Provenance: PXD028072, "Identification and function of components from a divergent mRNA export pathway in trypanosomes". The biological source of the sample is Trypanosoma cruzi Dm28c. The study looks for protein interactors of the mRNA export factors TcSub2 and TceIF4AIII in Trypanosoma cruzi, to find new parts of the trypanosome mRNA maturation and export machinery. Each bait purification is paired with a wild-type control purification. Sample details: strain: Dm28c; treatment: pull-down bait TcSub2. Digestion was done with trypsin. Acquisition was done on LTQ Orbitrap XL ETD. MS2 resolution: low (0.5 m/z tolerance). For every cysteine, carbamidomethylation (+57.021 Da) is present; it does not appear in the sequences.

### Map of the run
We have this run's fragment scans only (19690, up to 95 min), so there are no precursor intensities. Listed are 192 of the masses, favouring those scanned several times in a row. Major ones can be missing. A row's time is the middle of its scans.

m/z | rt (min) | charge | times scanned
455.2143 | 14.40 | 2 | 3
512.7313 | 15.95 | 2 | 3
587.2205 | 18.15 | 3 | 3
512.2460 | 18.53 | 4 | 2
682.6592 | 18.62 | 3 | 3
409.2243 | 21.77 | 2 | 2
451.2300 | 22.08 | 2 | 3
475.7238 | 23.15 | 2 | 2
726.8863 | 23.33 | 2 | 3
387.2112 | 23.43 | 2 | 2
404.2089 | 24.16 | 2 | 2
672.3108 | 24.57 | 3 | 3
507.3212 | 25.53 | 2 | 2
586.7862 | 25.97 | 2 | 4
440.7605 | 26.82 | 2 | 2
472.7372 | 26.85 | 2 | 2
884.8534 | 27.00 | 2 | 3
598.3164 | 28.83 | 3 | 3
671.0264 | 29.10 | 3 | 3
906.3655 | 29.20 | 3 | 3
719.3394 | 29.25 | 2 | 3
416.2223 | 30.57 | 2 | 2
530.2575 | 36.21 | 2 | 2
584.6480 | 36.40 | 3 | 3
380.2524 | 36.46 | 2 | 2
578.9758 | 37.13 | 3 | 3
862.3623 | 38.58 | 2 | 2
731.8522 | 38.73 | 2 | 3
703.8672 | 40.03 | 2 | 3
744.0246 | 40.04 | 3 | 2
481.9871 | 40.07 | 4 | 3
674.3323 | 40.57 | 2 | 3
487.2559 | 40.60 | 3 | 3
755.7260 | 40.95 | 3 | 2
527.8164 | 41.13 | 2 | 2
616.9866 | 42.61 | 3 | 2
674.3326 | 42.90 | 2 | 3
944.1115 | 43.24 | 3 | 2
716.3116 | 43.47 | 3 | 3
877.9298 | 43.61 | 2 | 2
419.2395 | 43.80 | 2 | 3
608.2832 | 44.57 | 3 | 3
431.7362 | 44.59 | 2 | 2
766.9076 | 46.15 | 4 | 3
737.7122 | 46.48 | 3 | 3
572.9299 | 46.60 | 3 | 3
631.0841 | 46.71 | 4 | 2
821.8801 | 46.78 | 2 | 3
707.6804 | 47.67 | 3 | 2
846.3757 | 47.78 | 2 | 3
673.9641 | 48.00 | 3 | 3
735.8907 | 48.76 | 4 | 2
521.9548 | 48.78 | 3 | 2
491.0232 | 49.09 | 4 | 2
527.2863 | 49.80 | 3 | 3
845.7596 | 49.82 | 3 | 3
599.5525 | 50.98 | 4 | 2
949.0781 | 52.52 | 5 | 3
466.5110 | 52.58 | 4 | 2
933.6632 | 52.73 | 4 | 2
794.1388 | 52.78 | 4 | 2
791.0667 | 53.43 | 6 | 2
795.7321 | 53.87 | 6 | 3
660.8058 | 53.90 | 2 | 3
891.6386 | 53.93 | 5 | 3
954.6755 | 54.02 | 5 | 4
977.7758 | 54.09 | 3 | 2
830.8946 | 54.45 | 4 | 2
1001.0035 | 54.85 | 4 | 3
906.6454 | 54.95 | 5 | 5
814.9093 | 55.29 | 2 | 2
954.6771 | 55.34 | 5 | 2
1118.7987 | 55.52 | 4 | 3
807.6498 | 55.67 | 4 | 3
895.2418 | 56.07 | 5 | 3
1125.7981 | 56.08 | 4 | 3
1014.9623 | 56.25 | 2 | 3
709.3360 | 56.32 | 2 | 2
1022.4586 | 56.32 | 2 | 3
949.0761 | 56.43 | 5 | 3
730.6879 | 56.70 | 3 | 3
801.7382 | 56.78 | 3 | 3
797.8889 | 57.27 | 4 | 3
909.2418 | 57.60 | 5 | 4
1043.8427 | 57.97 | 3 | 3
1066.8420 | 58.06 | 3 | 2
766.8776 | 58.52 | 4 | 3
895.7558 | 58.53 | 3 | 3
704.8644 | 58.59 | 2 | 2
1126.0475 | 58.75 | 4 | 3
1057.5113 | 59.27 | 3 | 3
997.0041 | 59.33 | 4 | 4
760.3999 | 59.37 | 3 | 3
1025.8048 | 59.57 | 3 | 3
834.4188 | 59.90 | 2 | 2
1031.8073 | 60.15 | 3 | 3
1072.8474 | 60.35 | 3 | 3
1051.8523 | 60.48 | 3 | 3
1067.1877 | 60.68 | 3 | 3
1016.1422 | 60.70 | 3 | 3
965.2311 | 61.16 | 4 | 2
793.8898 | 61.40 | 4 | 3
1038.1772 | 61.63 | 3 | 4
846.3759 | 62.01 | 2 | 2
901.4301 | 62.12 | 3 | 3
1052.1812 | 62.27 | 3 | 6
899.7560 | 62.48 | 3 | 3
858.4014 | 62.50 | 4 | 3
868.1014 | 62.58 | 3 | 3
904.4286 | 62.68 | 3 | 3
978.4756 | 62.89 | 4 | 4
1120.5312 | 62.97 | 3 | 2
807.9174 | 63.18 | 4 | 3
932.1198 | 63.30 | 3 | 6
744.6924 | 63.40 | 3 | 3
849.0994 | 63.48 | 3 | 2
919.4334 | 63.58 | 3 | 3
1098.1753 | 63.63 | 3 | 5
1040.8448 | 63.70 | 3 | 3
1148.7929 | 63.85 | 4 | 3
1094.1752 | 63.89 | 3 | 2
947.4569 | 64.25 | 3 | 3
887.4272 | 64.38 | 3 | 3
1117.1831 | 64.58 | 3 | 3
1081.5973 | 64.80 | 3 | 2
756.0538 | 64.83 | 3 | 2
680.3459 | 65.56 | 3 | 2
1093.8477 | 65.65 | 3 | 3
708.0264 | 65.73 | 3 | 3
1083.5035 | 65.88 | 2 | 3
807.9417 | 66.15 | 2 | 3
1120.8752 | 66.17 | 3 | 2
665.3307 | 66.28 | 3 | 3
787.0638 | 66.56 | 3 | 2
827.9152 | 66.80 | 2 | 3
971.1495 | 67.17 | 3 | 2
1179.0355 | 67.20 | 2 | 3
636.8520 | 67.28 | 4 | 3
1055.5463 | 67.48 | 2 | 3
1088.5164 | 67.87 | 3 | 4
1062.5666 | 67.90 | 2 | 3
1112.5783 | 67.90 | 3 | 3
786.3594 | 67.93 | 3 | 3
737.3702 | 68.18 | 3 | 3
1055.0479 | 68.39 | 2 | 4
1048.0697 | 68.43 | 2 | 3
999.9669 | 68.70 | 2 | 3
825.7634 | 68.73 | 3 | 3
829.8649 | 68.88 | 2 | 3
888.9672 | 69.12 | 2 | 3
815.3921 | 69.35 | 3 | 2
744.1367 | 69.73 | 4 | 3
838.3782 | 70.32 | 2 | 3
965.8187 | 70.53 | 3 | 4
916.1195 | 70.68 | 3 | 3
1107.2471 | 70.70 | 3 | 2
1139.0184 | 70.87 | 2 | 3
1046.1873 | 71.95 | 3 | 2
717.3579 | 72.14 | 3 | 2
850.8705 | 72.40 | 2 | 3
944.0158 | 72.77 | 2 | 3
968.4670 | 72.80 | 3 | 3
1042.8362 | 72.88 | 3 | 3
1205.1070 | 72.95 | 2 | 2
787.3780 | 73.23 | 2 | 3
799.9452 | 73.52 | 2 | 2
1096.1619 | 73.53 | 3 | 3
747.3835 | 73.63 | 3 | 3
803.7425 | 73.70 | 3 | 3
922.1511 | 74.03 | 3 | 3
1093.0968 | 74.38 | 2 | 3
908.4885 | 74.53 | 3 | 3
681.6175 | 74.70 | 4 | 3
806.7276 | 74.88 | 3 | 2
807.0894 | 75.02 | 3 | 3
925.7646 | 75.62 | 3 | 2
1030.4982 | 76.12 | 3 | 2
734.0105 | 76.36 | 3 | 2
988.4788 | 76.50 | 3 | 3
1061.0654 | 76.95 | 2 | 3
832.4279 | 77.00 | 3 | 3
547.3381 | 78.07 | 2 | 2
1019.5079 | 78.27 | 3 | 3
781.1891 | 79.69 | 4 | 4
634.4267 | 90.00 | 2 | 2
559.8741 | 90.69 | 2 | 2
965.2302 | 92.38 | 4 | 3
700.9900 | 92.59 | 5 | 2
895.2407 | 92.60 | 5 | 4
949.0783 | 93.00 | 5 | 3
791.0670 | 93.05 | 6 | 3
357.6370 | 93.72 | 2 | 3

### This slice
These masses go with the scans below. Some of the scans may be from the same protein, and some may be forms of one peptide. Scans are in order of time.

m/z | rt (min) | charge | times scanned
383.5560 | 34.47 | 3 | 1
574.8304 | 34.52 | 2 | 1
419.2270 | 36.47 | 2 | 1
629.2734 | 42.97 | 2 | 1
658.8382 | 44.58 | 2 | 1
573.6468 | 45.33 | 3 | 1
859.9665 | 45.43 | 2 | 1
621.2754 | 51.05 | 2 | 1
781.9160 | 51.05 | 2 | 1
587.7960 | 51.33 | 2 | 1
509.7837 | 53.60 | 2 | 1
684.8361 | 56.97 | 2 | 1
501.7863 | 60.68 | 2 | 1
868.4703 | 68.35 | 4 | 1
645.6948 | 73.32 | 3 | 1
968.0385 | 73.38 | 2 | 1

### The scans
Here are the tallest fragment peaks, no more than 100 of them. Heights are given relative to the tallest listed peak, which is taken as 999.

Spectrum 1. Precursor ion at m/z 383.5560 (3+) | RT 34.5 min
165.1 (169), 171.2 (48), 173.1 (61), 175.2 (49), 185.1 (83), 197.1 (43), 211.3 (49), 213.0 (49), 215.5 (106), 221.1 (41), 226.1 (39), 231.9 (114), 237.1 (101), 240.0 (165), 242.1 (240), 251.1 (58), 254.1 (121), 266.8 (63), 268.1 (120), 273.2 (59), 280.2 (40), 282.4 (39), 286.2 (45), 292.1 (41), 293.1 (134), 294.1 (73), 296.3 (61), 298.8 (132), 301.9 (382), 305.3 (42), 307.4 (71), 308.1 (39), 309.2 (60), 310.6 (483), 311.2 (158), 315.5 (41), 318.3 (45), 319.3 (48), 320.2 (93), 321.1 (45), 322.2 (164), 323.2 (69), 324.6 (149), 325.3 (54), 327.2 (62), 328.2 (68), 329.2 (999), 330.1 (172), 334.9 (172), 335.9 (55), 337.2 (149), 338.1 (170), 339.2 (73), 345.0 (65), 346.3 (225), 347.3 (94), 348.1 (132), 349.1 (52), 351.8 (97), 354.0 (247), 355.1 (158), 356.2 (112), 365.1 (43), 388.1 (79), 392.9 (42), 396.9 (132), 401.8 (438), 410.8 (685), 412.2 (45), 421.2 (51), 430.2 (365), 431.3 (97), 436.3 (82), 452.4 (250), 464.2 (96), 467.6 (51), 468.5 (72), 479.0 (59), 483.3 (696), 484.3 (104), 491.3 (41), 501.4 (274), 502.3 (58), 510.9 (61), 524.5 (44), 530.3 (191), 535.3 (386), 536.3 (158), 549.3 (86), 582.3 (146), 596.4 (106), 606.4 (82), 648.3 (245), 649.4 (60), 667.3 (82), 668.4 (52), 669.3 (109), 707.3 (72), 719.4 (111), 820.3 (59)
Peptide call: AGVHVAIATPGR
How sure: confident, 99%
Source protein: Probable eukaryotic initiation factor 4A (Tc00.1047053508973.50, Q4DBF7)
Explained peaks: y(3)^2 (165.1) | y(1) (175.2) | b(6)^2 (268.1) | y(3)-H2O (311.2) | b(7)^2 (324.6) | y(3) (329.2) | b(4) (365.1) | b(9)-H2O^2 (401.8) | b(9)^2 (410.8) | y(4)-H2O (412.2) | y(4) (430.2) | y(4) 13C (431.3) | b(5) (464.2) | y(10)^2 (510.9) | b(6) (535.3) | b(6) 13C (536.3) | b(7) (648.3) | b(7) 13C (649.4) | b(8) (719.4)

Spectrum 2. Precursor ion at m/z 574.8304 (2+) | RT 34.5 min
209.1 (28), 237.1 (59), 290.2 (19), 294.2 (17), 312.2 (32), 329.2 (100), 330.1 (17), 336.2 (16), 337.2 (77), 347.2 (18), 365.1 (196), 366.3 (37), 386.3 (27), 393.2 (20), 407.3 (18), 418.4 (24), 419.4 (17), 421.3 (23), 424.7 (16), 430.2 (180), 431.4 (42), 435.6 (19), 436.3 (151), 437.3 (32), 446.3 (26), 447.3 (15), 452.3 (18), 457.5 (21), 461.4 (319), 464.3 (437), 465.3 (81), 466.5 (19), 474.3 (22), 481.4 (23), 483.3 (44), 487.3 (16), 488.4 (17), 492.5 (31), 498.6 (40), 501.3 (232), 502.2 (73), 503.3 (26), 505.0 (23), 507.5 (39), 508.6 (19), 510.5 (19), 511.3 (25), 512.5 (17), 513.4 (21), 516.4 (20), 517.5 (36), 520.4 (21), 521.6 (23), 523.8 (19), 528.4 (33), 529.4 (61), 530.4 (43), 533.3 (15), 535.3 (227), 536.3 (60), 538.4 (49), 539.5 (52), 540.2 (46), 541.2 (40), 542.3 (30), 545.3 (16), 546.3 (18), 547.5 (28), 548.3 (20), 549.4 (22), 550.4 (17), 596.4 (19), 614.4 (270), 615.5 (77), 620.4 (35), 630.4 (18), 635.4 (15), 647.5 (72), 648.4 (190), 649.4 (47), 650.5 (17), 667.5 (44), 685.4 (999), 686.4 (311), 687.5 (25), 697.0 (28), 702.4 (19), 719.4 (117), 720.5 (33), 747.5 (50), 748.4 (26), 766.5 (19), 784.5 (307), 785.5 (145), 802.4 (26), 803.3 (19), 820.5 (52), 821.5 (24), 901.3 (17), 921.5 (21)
Same neutral mass as scan 1, in a different charge state and at about the same time. Recurring here: that scan's b(4), b(5), b(6), b(7), b(8), y(3) and y(4).
Peptide call: AGVHVAIATPGR
How sure: confident, 99%
Source protein: Probable eukaryotic initiation factor 4A (Tc00.1047053508973.50, Q4DBF7)
Explained peaks: y(3)-NH3 (312.2) | y(3) (329.2) | a(4) (337.2) | b(4) (365.1) | b(4) 13C (366.3) | y(4) (430.2) | y(4) 13C (431.4) | a(5) (436.3) | b(5)-H2O (446.3) | y(9)^2 (461.4) | b(5) (464.3) | b(5) 13C (465.3) | y(5)-H2O (483.3) | y(5) (501.3) | y(5) 13C (502.2) | b(6) (535.3) | b(6) 13C (536.3) | y(6) (614.4) | y(6) 13C (615.5) | a(7) (620.4) | b(7) (648.4) | b(7) 13C (649.4) | y(7)-H2O (667.5) | y(7) (685.4) | y(7) 13C (686.4) | b(8) (719.4) | b(8) 13C (720.5) | y(8) (784.5) | y(8) 13C (785.5) | b(9)-H2O (802.4) | b(9) (820.5) | b(9) 13C (821.5) | y(9) (921.5)

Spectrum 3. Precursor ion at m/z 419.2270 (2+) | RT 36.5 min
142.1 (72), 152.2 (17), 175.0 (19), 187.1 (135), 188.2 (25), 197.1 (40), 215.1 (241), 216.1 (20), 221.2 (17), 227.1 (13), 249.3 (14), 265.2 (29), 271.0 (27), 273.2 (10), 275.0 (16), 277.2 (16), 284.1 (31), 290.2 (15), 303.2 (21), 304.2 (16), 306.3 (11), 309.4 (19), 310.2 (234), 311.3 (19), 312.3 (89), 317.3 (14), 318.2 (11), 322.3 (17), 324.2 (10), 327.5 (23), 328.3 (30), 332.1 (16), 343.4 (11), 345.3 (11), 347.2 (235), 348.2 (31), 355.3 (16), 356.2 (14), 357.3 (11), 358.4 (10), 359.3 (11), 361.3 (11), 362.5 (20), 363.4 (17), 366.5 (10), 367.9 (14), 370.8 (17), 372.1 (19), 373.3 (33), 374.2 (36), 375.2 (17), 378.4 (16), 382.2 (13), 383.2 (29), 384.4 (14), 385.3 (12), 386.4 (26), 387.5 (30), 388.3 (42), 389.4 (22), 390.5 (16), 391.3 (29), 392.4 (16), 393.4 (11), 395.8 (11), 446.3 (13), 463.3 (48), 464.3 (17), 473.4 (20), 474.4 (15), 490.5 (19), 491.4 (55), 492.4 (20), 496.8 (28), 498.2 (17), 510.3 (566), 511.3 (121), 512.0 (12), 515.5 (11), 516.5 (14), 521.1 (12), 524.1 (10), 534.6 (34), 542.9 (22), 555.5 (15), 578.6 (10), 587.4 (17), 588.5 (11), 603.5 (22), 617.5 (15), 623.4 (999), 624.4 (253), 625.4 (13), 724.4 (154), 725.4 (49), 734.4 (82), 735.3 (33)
Peptide call: ITIYGDR
How sure: confident, 99%
Source protein: Probable eukaryotic initiation factor 4A (Tc00.1047053508973.50, Q4DBF7)
Explained peaks: a(2) (187.1) | b(2)-H2O (197.1) | b(2) (215.1) | b(3)-H2O (310.2) | y(5)^2 (312.3) | b(3) (328.3) | y(3) (347.2) | a(4) (463.3) | b(4) (491.4) | b(4) 13C (492.4) | y(4) (510.3) | y(4) 13C (511.3) | y(5) (623.4) | y(5) 13C (624.4) | y(6) (724.4) | y(6) 13C (725.4)

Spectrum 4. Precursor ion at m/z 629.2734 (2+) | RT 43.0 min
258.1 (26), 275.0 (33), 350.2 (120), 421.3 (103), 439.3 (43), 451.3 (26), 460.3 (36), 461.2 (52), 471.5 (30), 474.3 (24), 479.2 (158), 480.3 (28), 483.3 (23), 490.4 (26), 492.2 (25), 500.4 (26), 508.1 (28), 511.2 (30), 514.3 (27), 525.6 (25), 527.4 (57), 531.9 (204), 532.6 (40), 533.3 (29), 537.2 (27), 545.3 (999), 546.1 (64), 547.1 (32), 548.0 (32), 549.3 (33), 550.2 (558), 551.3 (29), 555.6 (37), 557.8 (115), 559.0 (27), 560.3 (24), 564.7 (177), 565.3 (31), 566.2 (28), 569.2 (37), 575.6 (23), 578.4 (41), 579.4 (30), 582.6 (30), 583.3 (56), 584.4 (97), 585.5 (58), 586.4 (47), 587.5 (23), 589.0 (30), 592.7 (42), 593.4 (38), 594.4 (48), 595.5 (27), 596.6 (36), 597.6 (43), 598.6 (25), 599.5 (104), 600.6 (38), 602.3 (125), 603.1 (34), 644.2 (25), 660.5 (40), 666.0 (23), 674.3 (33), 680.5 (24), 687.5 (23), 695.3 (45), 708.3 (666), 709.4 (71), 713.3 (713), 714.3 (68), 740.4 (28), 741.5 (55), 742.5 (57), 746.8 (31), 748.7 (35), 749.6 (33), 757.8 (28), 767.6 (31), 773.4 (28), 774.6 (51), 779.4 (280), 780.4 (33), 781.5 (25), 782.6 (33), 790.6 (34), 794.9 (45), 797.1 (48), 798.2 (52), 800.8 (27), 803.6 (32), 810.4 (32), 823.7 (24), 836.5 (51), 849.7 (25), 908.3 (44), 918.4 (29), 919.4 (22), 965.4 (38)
Peptide call: (ac)-SYGEAYPTGDR
How sure: confident, 99%
Source protein: Probable eukaryotic initiation factor 4A (Tc00.1047053508973.50, Q4DBF7)
Explained peaks: b(3) (350.2) | b(4)-H2O (461.2) | b(4) (479.2) | b(4) 13C (480.3) | y(5) (545.3) | y(5) 13C (546.1) | b(5) (550.2) | b(5) 13C (551.3) | y(10)^2 (564.7) | b(6)-H2O (695.3) | y(6) (708.3) | y(6) 13C (709.4) | b(6) (713.3) | b(6) 13C (714.3) | y(7) (779.4) | y(7) 13C (780.4) | b(7) (810.4) | y(9) (965.4)

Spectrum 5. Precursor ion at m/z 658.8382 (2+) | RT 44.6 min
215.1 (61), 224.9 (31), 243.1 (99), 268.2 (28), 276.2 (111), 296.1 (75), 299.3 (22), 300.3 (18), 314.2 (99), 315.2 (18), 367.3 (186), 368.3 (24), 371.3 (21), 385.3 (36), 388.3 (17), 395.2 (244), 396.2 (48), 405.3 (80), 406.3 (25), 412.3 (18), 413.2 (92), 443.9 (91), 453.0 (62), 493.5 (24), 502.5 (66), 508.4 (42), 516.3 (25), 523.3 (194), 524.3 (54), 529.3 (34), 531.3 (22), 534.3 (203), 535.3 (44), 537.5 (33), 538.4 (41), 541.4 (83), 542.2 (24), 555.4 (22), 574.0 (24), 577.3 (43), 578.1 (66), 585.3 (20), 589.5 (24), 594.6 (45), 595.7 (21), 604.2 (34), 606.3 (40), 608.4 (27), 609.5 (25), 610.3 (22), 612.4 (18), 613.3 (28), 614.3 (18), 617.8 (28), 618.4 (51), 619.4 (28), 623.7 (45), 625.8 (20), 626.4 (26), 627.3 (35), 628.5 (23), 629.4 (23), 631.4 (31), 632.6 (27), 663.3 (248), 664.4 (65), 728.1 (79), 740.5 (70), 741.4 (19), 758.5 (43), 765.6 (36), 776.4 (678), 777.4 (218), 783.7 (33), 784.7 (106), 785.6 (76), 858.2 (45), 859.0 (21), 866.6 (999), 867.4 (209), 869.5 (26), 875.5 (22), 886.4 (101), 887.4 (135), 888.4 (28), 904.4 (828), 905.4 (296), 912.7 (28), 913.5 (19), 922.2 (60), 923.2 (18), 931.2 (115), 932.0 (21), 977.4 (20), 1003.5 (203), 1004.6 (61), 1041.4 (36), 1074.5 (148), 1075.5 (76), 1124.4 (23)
Peptide call: ELAVQIEEETR
How sure: confident, 99%
Source protein: Probable eukaryotic initiation factor 4A (Tc00.1047053508973.50, Q4DBF7)
Explained peaks: a(2) (215.1) | b(2) (243.1) | y(2) (276.2) | b(3) (314.2) | a(4) (385.3) | b(4)-H2O (395.2) | b(4)-H2O 13C (396.2) | y(3) (405.3) | y(3) 13C (406.3) | b(4) (413.2) | y(7)-H2O^2 (443.9) | y(4)-H2O (516.3) | b(5)-H2O (523.3) | y(4) (534.3) | y(4) 13C (535.3) | b(5) (541.4) | b(5) 13C (542.2) | a(6) (626.4) | y(5) (663.3) | y(5) 13C (664.4) | y(6) (776.4) | y(6) 13C (777.4) | y(7)-H2O (886.4) | y(7)-NH3 (887.4) | y(7)-NH3 13C (888.4) | y(7) (904.4) | y(7) 13C (905.4) | y(8) (1003.5) | y(8) 13C (1004.6) | b(9) (1041.4) | y(9) (1074.5) | y(9) 13C (1075.5)

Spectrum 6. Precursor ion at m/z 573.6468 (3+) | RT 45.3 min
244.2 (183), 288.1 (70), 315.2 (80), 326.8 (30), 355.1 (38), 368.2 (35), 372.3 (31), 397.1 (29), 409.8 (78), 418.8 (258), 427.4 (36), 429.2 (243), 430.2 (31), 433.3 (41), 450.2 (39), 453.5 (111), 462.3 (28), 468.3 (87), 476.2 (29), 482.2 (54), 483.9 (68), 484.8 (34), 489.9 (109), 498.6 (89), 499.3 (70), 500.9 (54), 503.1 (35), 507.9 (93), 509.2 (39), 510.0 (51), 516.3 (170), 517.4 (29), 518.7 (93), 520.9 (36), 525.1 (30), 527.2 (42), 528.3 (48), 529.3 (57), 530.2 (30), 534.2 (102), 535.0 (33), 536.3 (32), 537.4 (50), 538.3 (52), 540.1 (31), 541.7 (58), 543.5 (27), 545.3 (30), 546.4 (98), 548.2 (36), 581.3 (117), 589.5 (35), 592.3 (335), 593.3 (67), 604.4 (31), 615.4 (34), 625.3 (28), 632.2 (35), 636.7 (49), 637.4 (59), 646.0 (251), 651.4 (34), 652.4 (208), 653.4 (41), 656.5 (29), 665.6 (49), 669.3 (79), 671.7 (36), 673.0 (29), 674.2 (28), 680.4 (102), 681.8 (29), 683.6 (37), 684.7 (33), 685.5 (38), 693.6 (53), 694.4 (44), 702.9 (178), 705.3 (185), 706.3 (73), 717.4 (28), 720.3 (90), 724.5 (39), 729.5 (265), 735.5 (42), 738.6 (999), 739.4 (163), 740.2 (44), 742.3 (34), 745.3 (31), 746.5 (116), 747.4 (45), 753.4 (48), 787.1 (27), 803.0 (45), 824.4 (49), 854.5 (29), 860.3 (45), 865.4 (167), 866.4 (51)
Peptide call: RIPTIATTCLYGGAPK
How sure: confident, 99%
Source protein: Probable eukaryotic initiation factor 4A (Tc00.1047053508973.50, Q4DBF7)
Explained peaks: y(2) (244.2) | y(3) (315.2) | y(4) (372.3) | b(8)-H2O^2 (418.8) | y(5) (429.2) | y(5) 13C (430.2) | b(4) (468.3) | b(9)^2 (507.9) | y(10)^2 (534.2) | b(5) (581.3) | y(6) (592.3) | y(6) 13C (593.3) | b(11)^2 (646.0) | b(6) (652.4) | b(6) 13C (653.4) | b(13)^2 (702.9) | y(7) (705.3) | y(7) 13C (706.3) | b(14)-H2O^2 (729.5) | b(14)^2 (738.6) | b(7) (753.4) | b(8) (854.5) | y(8) (865.4) | y(8) 13C (866.4)

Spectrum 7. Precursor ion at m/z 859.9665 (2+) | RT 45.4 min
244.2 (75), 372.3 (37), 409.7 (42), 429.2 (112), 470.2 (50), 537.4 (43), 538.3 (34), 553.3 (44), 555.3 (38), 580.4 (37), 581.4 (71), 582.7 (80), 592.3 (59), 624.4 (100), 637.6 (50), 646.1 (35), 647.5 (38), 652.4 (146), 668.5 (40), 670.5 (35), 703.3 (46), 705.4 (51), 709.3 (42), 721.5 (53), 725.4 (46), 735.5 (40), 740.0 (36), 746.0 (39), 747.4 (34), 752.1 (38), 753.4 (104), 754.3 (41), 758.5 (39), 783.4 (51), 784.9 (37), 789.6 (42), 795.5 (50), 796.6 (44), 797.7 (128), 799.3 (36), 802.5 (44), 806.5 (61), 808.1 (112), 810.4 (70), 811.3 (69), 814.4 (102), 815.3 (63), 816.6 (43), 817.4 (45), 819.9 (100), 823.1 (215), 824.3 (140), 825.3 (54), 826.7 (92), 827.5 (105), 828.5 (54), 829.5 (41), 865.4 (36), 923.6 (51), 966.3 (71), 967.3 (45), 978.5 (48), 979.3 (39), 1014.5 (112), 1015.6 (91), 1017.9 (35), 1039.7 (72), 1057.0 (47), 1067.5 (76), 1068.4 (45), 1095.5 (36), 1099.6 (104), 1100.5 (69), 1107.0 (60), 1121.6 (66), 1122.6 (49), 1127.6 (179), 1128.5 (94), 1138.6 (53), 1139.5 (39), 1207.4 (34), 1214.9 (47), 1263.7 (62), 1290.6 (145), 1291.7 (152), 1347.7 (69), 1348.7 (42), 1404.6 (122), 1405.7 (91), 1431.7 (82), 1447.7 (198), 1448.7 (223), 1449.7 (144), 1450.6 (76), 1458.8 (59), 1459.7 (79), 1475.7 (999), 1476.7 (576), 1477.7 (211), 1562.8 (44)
Same neutral mass as scan 6, in a different charge state and at about the same time. Recurring here: that scan's b(6), b(7), y(2), y(4), y(5), y(6), y(7) and y(8).
Peptide call: RIPTIATTCLYGGAPK
How sure: confident, 99%
Source protein: Probable eukaryotic initiation factor 4A (Tc00.1047053508973.50, Q4DBF7)
Explained peaks: y(2) (244.2) | y(4) (372.3) | y(5) (429.2) | a(5) (553.3) | b(5) (581.4) | y(6) (592.3) | a(6) (624.4) | b(6) (652.4) | y(7) (705.4) | b(7)-H2O (735.5) | b(7) (753.4) | b(7) 13C (754.3) | y(8) (865.4) | b(9) (1014.5) | b(9) 13C (1015.6) | y(10) (1067.5) | y(10) 13C (1068.4) | a(10) (1099.6) | b(10) (1127.6) | b(10) 13C (1128.5) | y(11) (1138.6) | y(11) 13C (1139.5) | b(11) (1290.6) | b(12) (1347.7) | b(12) 13C (1348.7) | b(13) (1404.6) | b(13) 13C (1405.7) | y(14)-H2O (1431.7) | a(14) (1447.7) | y(14) (1449.7) | y(14) 13C (1450.6) | b(14)-NH3 (1458.8) | b(14) (1475.7) | b(14) 13C (1476.7) | y(15) (1562.8)

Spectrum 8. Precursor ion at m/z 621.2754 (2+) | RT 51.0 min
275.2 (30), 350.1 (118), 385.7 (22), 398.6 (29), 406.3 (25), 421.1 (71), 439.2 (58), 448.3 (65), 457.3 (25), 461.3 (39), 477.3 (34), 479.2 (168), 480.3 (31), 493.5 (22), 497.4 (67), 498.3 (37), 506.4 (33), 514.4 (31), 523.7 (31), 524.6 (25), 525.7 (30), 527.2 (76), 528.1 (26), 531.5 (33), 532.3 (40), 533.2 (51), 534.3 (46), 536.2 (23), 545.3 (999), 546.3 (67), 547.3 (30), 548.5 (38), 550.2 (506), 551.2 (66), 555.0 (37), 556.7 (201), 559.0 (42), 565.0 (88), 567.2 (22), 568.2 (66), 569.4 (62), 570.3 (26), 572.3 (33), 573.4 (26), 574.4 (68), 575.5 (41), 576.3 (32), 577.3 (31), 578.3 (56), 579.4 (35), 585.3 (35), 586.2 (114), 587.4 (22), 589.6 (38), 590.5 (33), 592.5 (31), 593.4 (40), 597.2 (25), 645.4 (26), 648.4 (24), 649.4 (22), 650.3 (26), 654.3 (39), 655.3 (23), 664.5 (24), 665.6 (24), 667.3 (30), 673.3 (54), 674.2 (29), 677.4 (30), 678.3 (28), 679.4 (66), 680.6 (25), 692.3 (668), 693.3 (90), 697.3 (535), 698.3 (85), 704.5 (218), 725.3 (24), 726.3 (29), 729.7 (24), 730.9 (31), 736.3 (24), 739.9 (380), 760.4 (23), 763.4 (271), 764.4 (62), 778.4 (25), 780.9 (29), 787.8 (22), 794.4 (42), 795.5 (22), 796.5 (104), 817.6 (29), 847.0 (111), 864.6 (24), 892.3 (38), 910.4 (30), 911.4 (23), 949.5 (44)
Peptide call: (ac)-SYGEAFPTGDR
How sure: confident, 99%
Source protein: a variant or close relative of Probable eukaryotic initiation factor 4A (Tc00.1047053508973.50, Q4DBF7)
Explained peaks: b(2)-H2O (275.2) | b(3) (350.1) | y(4) (448.3) | b(4)-H2O (461.3) | b(4) (479.2) | b(4) 13C (480.3) | y(5)-H2O (527.2) | y(5)-H2O 13C (528.1) | y(5) (545.3) | y(5) 13C (546.3) | b(5) (550.2) | b(5) 13C (551.2) | y(10)^2 (556.7) | y(6) (692.3) | y(6) 13C (693.3) | b(6) (697.3) | b(6) 13C (698.3) | y(7) (763.4) | y(7) 13C (764.4) | b(7) (794.4) | b(7) 13C (795.5) | y(9) (949.5)

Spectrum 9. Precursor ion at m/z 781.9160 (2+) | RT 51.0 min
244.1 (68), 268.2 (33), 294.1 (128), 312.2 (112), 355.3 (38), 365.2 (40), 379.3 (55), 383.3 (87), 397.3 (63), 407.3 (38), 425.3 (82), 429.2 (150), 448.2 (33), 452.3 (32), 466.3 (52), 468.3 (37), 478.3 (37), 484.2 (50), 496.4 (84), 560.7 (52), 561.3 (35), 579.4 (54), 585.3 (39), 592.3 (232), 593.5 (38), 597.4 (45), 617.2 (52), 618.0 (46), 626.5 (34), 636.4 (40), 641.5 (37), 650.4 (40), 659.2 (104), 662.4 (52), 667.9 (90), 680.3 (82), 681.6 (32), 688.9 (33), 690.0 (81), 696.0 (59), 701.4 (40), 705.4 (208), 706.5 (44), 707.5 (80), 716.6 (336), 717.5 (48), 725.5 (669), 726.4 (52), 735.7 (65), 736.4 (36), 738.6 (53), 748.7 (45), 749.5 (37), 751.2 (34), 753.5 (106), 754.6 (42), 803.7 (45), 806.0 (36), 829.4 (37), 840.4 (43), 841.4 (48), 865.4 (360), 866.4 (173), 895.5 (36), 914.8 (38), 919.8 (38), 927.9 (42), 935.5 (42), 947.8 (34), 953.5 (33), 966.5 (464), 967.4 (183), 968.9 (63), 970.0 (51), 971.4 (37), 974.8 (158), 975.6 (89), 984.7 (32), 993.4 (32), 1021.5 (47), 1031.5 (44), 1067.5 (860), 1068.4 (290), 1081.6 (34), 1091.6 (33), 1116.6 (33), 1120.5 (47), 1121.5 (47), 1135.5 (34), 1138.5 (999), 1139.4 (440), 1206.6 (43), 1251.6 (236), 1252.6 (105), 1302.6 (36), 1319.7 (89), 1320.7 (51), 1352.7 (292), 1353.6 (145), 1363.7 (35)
Relative to scan 7, the neutral mass is about 156.10 Da lighter. Recurring here: scan 7's y(2), y(5), y(6), y(7), y(8), y(10) and y(11). Shifted by that mass: that scan's b(5) to 425.3 (b(4) here), b(6) to 496.4 (b(5) here), b(7) to 597.4 (b(6) here), b(10) to 971.4 (b(9) here), b(14) to 1319.7 (b(13) here).
Peptide call: IPTIATTCLYGGAPK
How sure: confident, 99%
Source protein: Probable eukaryotic initiation factor 4A (Tc00.1047053508973.50, Q4DBF7)
Explained peaks: y(2) (244.1) | b(3)-H2O (294.1) | b(3) (312.2) | a(4) (397.3) | b(4) (425.3) | y(5) (429.2) | a(5) (468.3) | b(5)-H2O (478.3) | b(5) (496.4) | b(6)-H2O (579.4) | y(6) (592.3) | b(6) (597.4) | y(13)-H2O^2 (667.9) | y(7) (705.4) | y(7) 13C (706.5) | y(14)-H2O^2 (716.6) | y(14)^2 (725.5) | b(8)-H2O (840.4) | y(8) (865.4) | y(8) 13C (866.4) | b(9)-H2O (953.5) | y(9) (966.5) | y(9) 13C (967.4) | b(9) (971.4) | y(10) (1067.5) | y(10) 13C (1068.4) | b(10)-H2O (1116.6) | y(11)-H2O (1120.5) | y(11)-NH3 (1121.5) | y(11) (1138.5) | y(11) 13C (1139.4) | y(12) (1251.6) | y(12) 13C (1252.6) | b(13) (1319.7) | b(13) 13C (1320.7) | y(13) (1352.7) | y(13) 13C (1353.6)

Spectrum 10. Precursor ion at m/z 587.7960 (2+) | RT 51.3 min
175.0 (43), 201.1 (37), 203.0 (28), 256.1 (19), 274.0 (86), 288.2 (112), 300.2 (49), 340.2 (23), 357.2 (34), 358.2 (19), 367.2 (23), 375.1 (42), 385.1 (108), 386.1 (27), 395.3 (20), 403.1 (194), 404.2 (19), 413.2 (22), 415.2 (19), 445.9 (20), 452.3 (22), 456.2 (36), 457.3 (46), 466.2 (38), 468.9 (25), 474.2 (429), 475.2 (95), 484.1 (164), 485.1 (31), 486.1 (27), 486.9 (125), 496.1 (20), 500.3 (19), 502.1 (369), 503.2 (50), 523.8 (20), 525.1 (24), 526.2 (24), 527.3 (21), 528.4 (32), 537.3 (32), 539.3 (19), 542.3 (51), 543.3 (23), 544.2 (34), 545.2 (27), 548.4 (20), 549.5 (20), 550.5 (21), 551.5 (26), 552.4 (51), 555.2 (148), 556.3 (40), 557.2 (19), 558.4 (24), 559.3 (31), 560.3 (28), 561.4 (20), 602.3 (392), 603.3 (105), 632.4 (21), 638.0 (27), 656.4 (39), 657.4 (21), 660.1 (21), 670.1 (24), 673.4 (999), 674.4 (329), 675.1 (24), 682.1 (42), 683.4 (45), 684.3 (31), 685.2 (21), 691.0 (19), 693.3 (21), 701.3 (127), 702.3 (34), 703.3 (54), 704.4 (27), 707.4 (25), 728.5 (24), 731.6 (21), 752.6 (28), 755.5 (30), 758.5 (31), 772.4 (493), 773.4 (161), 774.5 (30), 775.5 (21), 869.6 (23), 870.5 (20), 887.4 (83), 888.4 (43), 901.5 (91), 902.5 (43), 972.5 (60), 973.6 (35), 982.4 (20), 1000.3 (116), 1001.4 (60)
Peptide call: SDAEVAQWLR
How sure: confident, 99%
Source protein: Probable eukaryotic initiation factor 4A (Tc00.1047053508973.50, Q4DBF7)
Explained peaks: b(2) (203.0) | b(3) (274.0) | y(2) (288.2) | b(4)-H2O (385.1) | b(4)-H2O 13C (386.1) | b(4) (403.1) | b(4) 13C (404.2) | y(3)-H2O (456.2) | y(3)-NH3 (457.3) | y(3) (474.2) | y(3) 13C (475.2) | b(5)-H2O (484.1) | b(5)-H2O 13C (485.1) | y(8)^2 (486.9) | b(5) (502.1) | b(5) 13C (503.2) | b(6)-H2O (555.2) | b(6)-H2O 13C (556.3) | y(4) (602.3) | y(4) 13C (603.3) | y(5) (673.4) | y(5) 13C (674.4) | b(7) (701.3) | b(7) 13C (702.3) | y(6) (772.4) | y(6) 13C (773.4) | b(8) (887.4) | b(8) 13C (888.4) | y(7) (901.5) | y(7) 13C (902.5) | y(8) (972.5) | y(8) 13C (973.6) | b(9)-H2O (982.4) | b(9) (1000.3) | b(9) 13C (1001.4)

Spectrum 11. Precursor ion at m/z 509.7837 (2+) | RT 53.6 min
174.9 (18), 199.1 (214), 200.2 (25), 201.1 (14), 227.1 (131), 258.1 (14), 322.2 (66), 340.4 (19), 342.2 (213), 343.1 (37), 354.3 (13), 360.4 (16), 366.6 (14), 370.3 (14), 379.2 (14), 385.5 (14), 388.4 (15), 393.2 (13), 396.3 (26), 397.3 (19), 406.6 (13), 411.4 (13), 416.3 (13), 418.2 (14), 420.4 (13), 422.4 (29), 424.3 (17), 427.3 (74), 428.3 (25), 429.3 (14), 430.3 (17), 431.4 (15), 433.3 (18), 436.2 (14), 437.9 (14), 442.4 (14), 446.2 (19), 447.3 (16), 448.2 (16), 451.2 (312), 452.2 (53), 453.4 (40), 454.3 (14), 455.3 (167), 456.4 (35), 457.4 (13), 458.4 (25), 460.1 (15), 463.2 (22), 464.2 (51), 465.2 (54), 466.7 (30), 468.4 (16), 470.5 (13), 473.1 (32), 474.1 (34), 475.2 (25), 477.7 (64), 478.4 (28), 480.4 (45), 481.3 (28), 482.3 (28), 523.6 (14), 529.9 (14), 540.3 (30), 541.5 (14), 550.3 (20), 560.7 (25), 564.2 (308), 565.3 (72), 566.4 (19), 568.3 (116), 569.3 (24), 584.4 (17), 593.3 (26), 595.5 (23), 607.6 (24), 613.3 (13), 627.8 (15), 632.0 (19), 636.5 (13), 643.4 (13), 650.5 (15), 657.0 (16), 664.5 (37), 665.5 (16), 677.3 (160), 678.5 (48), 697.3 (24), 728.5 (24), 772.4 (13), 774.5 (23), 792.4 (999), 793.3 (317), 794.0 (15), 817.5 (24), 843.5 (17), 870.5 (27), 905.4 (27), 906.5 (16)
Peptide call: LIDLLEM(ox)R
How sure: confident, 99%
Source protein: Probable eukaryotic initiation factor 4A (Tc00.1047053508973.50, Q4DBF7)
Explained peaks: a(2) (199.1) | b(2) (227.1) | y(2) (322.2) | b(3) (342.2) | y(3) (451.2) | y(3) 13C (452.2) | b(4) (455.3) | b(4) 13C (456.4) | a(5) (540.3) | y(4) (564.2) | y(4) 13C (565.3) | b(5) (568.3) | b(5) 13C (569.3) | y(5) (677.3) | y(5) 13C (678.5) | b(6) (697.3) | y(6) (792.4) | y(6) 13C (793.3) | y(7) (905.4) | y(7) 13C (906.5)

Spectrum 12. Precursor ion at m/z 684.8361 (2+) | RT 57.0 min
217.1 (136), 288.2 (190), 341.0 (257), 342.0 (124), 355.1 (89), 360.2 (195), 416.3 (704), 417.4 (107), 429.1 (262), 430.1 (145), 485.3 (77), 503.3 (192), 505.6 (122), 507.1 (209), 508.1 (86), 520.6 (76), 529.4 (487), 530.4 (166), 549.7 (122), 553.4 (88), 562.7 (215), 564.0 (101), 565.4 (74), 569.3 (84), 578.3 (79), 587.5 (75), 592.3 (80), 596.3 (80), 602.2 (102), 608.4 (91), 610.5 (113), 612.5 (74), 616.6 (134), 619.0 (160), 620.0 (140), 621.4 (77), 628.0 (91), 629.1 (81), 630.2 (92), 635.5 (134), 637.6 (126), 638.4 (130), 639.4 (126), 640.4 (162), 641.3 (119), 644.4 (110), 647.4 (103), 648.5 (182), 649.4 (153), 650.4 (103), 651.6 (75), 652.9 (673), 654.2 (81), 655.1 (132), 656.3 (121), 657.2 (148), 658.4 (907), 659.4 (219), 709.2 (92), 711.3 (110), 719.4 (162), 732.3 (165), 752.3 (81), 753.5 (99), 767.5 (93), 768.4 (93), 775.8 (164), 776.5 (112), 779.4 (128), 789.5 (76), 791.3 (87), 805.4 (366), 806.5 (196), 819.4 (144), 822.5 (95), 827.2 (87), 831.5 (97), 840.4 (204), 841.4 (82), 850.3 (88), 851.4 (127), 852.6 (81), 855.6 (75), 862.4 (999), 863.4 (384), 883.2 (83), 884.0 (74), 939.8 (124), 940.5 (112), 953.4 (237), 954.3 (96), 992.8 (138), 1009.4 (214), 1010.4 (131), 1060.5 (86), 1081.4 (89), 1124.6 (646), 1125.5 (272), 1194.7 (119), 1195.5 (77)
Peptide call: MLDM(ox)GFEIQIR
How sure: confident, 99%
Source protein: Probable eukaryotic initiation factor 4A (Tc00.1047053508973.50, Q4DBF7)
Explained peaks: a(2) (217.1) | y(2) (288.2) | b(3) (360.2) | y(3) (416.3) | y(3) 13C (417.4) | b(4) (507.1) | b(4) 13C (508.1) | y(4) (529.4) | y(4) 13C (530.4) | y(9)^2 (562.7) | y(5)-H2O (640.4) | y(5) (658.4) | y(5) 13C (659.4) | b(6) (711.3) | y(6) (805.4) | y(6) 13C (806.5) | b(7) (840.4) | b(7) 13C (841.4) | y(7) (862.4) | y(7) 13C (863.4) | b(8) (953.4) | b(8) 13C (954.3) | y(8) (1009.4) | y(8) 13C (1010.4) | b(9) (1081.4) | y(9) (1124.6) | y(9) 13C (1125.5)

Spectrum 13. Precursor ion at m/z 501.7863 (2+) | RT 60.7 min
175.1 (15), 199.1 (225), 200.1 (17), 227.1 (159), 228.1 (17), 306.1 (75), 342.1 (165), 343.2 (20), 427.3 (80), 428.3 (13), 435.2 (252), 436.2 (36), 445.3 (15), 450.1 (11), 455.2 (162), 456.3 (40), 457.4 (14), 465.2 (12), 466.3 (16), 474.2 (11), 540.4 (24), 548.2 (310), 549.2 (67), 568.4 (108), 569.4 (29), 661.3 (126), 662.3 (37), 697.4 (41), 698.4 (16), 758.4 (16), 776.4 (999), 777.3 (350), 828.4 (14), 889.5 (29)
Compared with scan 11, the neutral mass is about 15.99 Da lighter. The peaks in common include that scan's b(2), b(3), b(4), b(5) and b(6). Shifted by that mass: scan 11's y(2) to 306.1, y(3) to 435.2, y(4) to 548.2, y(5) to 661.3, y(6) to 776.4.
Peptide call: LIDLLEMR
How sure: confident, 99%
Source protein: Probable eukaryotic initiation factor 4A (Tc00.1047053508973.50, Q4DBF7)
Explained peaks: a(2) (199.1) | b(2) (227.1) | y(2) (306.1) | b(3) (342.1) | a(4) (427.3) | y(3) (435.2) | y(3) 13C (436.2) | b(4) (455.2) | b(4) 13C (456.3) | a(5) (540.4) | y(4) (548.2) | y(4) 13C (549.2) | b(5) (568.4) | b(5) 13C (569.4) | y(5) (661.3) | y(5) 13C (662.3) | b(6) (697.4) | b(6) 13C (698.4) | y(6)-H2O (758.4) | y(6) (776.4) | y(6) 13C (777.3) | b(7) (828.4) | y(7) (889.5)

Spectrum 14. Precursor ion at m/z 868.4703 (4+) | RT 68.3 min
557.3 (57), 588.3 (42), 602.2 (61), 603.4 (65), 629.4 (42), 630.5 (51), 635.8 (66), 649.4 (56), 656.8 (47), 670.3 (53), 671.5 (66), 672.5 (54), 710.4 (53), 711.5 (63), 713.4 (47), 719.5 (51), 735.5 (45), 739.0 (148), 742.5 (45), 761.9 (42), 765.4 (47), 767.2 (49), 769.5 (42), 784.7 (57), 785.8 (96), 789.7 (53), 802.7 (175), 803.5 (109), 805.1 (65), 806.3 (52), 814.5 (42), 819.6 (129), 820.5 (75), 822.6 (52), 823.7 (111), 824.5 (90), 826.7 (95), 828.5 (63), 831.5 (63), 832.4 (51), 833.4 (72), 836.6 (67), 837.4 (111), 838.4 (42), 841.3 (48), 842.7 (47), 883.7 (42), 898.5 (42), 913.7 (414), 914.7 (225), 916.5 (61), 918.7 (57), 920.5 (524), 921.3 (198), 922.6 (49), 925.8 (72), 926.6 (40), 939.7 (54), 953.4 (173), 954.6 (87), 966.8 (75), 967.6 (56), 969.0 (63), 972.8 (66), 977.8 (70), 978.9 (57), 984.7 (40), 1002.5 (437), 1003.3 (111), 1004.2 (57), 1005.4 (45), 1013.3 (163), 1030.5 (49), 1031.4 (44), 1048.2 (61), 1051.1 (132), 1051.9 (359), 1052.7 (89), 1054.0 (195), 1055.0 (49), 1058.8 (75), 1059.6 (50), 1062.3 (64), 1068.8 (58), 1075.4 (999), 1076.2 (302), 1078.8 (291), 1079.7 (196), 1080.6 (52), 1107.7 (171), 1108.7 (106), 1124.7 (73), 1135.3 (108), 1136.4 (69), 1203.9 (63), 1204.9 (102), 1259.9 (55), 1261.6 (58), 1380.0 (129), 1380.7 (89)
Peptide call: TM(ox)AFM(ox)VPAALHIMAQPPVRPGDGPIALVLAPTR
How sure: leaning, 80%
Source protein: Probable eukaryotic initiation factor 4A (Tc00.1047053508973.50, Q4DBF7), if the peptide is right
Explained peaks: y(5) (557.3) | y(7) (769.5) | b(15)^2 or y(8)-NH3 (823.7) | y(18)^2 (913.7) | b(17)^2 or y(27)^3 (920.5) | y(9) or y(28)^3 (953.4) | y(29)^3 (1002.5) | y(20)^2 (1013.3) | y(31)^3 (1075.4) | y(21)^2 (1078.8) | y(11) (1107.7) | y(11) 13C (1108.7) | y(22)^2 (1135.3) | y(27)^2 (1380.0)

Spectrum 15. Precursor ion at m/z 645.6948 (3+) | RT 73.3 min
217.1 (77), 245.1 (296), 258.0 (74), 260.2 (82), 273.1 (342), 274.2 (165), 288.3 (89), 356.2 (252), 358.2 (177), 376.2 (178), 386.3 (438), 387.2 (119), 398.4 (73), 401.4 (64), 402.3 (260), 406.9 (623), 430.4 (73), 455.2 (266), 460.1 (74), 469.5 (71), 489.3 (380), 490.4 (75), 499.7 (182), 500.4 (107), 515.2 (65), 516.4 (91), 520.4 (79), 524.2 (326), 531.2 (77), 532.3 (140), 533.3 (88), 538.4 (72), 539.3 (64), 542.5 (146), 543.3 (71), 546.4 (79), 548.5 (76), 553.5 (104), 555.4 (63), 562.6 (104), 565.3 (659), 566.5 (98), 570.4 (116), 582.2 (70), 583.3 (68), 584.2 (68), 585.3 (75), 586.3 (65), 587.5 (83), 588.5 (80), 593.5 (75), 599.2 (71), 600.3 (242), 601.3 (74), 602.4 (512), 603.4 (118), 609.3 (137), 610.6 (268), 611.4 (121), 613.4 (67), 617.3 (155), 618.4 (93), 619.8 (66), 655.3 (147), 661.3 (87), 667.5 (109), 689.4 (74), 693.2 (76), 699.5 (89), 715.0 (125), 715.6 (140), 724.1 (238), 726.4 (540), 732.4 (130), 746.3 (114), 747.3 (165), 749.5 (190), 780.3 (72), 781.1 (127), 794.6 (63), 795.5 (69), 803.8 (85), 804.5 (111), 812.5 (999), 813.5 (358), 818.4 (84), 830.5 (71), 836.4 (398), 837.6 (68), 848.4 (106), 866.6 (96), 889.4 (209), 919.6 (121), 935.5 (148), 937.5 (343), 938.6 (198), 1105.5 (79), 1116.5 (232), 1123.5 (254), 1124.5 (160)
Peptide call: EPTPIQSIAWPILLNSR
How sure: confident, 99%
Source protein: Probable eukaryotic initiation factor 4A (Tc00.1047053508973.50, Q4DBF7)
Explained peaks: y(2)-NH3 or y(4)^2 (245.1) | y(3)-H2O or y(6)^2 (358.2) | y(3) (376.2) | y(7)^2 (406.9) | b(9)^2 (469.5) | y(4) (489.3) | y(4) 13C (490.4) | b(5) (538.4) | b(10)^2 (562.6) | y(5)-NH3 (585.3) | y(5) (602.4) | y(5) 13C (603.4) | b(12)^2 (667.5) | y(12)^2 (699.5) | b(13)-H2O^2 (715.0) | b(13)^2 (724.1) | y(14)^2 (804.5) | y(7) (812.5) | y(7) 13C (813.5) | b(8) (866.6) | b(9) (937.5) | b(9) 13C (938.6)

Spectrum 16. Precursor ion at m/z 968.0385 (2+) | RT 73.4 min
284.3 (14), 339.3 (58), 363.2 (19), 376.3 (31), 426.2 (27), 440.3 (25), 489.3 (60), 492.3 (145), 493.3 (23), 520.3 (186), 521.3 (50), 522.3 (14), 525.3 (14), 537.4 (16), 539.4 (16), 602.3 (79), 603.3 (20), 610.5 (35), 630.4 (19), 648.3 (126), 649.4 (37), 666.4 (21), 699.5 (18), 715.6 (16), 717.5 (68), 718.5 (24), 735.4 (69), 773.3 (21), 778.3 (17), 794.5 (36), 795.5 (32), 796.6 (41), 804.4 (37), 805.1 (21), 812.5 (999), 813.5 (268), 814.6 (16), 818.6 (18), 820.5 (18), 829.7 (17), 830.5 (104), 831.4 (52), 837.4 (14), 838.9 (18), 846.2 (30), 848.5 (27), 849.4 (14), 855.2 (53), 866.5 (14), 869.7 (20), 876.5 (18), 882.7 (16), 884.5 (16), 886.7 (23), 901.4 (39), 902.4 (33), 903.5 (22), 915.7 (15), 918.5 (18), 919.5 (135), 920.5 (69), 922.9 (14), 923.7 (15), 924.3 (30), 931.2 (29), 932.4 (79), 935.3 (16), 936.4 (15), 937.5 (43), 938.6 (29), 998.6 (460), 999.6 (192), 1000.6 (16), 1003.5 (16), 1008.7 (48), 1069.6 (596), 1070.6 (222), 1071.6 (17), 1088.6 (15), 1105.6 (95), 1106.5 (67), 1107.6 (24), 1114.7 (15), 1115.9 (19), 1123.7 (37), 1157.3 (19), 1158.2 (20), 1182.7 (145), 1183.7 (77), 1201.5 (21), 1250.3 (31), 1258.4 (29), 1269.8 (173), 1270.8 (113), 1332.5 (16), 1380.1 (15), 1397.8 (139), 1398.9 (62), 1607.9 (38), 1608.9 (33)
The same neutral mass as scan 15, in a different charge state and at about the same time. Recurring here: scan 15's b(8), b(9), y(3), y(4), y(5) and y(7).
Peptide call: EPTPIQSIAWPILLNSR
How sure: confident, 99%
Source protein: Probable eukaryotic initiation factor 4A (Tc00.1047053508973.50, Q4DBF7)
Explained peaks: y(3) (376.3) | y(4) (489.3) | b(5)-H2O (520.3) | b(5)-H2O 13C (521.3) | y(5) (602.3) | y(5) 13C (603.3) | b(6)-H2O (648.3) | b(6) (666.4) | b(7)-H2O (735.4) | y(7)-H2O (794.5) | y(7) (812.5) | y(7) 13C (813.5) | b(8)-H2O (848.5) | y(15)^2 (855.2) | b(8) (866.5) | b(9)-H2O (919.5) | b(9) (937.5) | b(9) 13C (938.6) | y(8) (998.6) | y(8) 13C (999.6) | y(9) (1069.6) | y(9) 13C (1070.6) | b(10)-H2O (1105.6) | b(10) (1123.7) | y(10) (1182.7) | y(10) 13C (1183.7) | y(11) (1269.8) | y(11) 13C (1270.8) | y(12) (1397.8) | y(12) 13C (1398.9) | y(14) (1607.9) | y(14) 13C (1608.9)

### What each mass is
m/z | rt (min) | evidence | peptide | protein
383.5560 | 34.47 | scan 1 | AGVHVAIATPGR | Probable eukaryotic initiation factor 4A (Q4DBF7)
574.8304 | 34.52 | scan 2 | AGVHVAIATPGR | Probable eukaryotic initiation factor 4A (Q4DBF7)
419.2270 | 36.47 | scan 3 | ITIYGDR | Probable eukaryotic initiation factor 4A (Q4DBF7)
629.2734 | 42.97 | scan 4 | (ac)-SYGEAYPTGDR | Probable eukaryotic initiation factor 4A (Q4DBF7)
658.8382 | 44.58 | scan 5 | ELAVQIEEETR | Probable eukaryotic initiation factor 4A (Q4DBF7)
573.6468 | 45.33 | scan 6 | RIPTIATTCLYGGAPK | Probable eukaryotic initiation factor 4A (Q4DBF7)
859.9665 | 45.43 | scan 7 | RIPTIATTCLYGGAPK | Probable eukaryotic initiation factor 4A (Q4DBF7)
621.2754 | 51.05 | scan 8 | (ac)-SYGEAFPTGDR | a variant or close relative of Probable eukaryotic initiation factor 4A (Q4DBF7)
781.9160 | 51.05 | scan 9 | IPTIATTCLYGGAPK | Probable eukaryotic initiation factor 4A (Q4DBF7)
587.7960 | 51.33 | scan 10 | SDAEVAQWLR | Probable eukaryotic initiation factor 4A (Q4DBF7)
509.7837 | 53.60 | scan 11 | LIDLLEM(ox)R | Probable eukaryotic initiation factor 4A (Q4DBF7)
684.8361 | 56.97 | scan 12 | MLDM(ox)GFEIQIR | Probable eukaryotic initiation factor 4A (Q4DBF7)
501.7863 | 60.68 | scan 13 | LIDLLEMR | Probable eukaryotic initiation factor 4A (Q4DBF7)
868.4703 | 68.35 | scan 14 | TM(ox)AFM(ox)VPAALHIMAQPPVRPGDGPIALVLAPTR (uncertain) | Probable eukaryotic initiation factor 4A (Q4DBF7), if the peptide is right
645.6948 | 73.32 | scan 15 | EPTPIQSIAWPILLNSR | Probable eukaryotic initiation factor 4A (Q4DBF7)
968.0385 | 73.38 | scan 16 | EPTPIQSIAWPILLNSR | Probable eukaryotic initiation factor 4A (Q4DBF7)

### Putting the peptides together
- Scans 1, 2, 3, 4, 5, 6, 7, 8, 9, 10, 11, 12, 13, 15 and 16: 11 peptides of Probable eukaryotic initiation factor 4A (Tc00.1047053508973.50, Q4DBF7) or of its close relatives. Scan 14 may belong here too.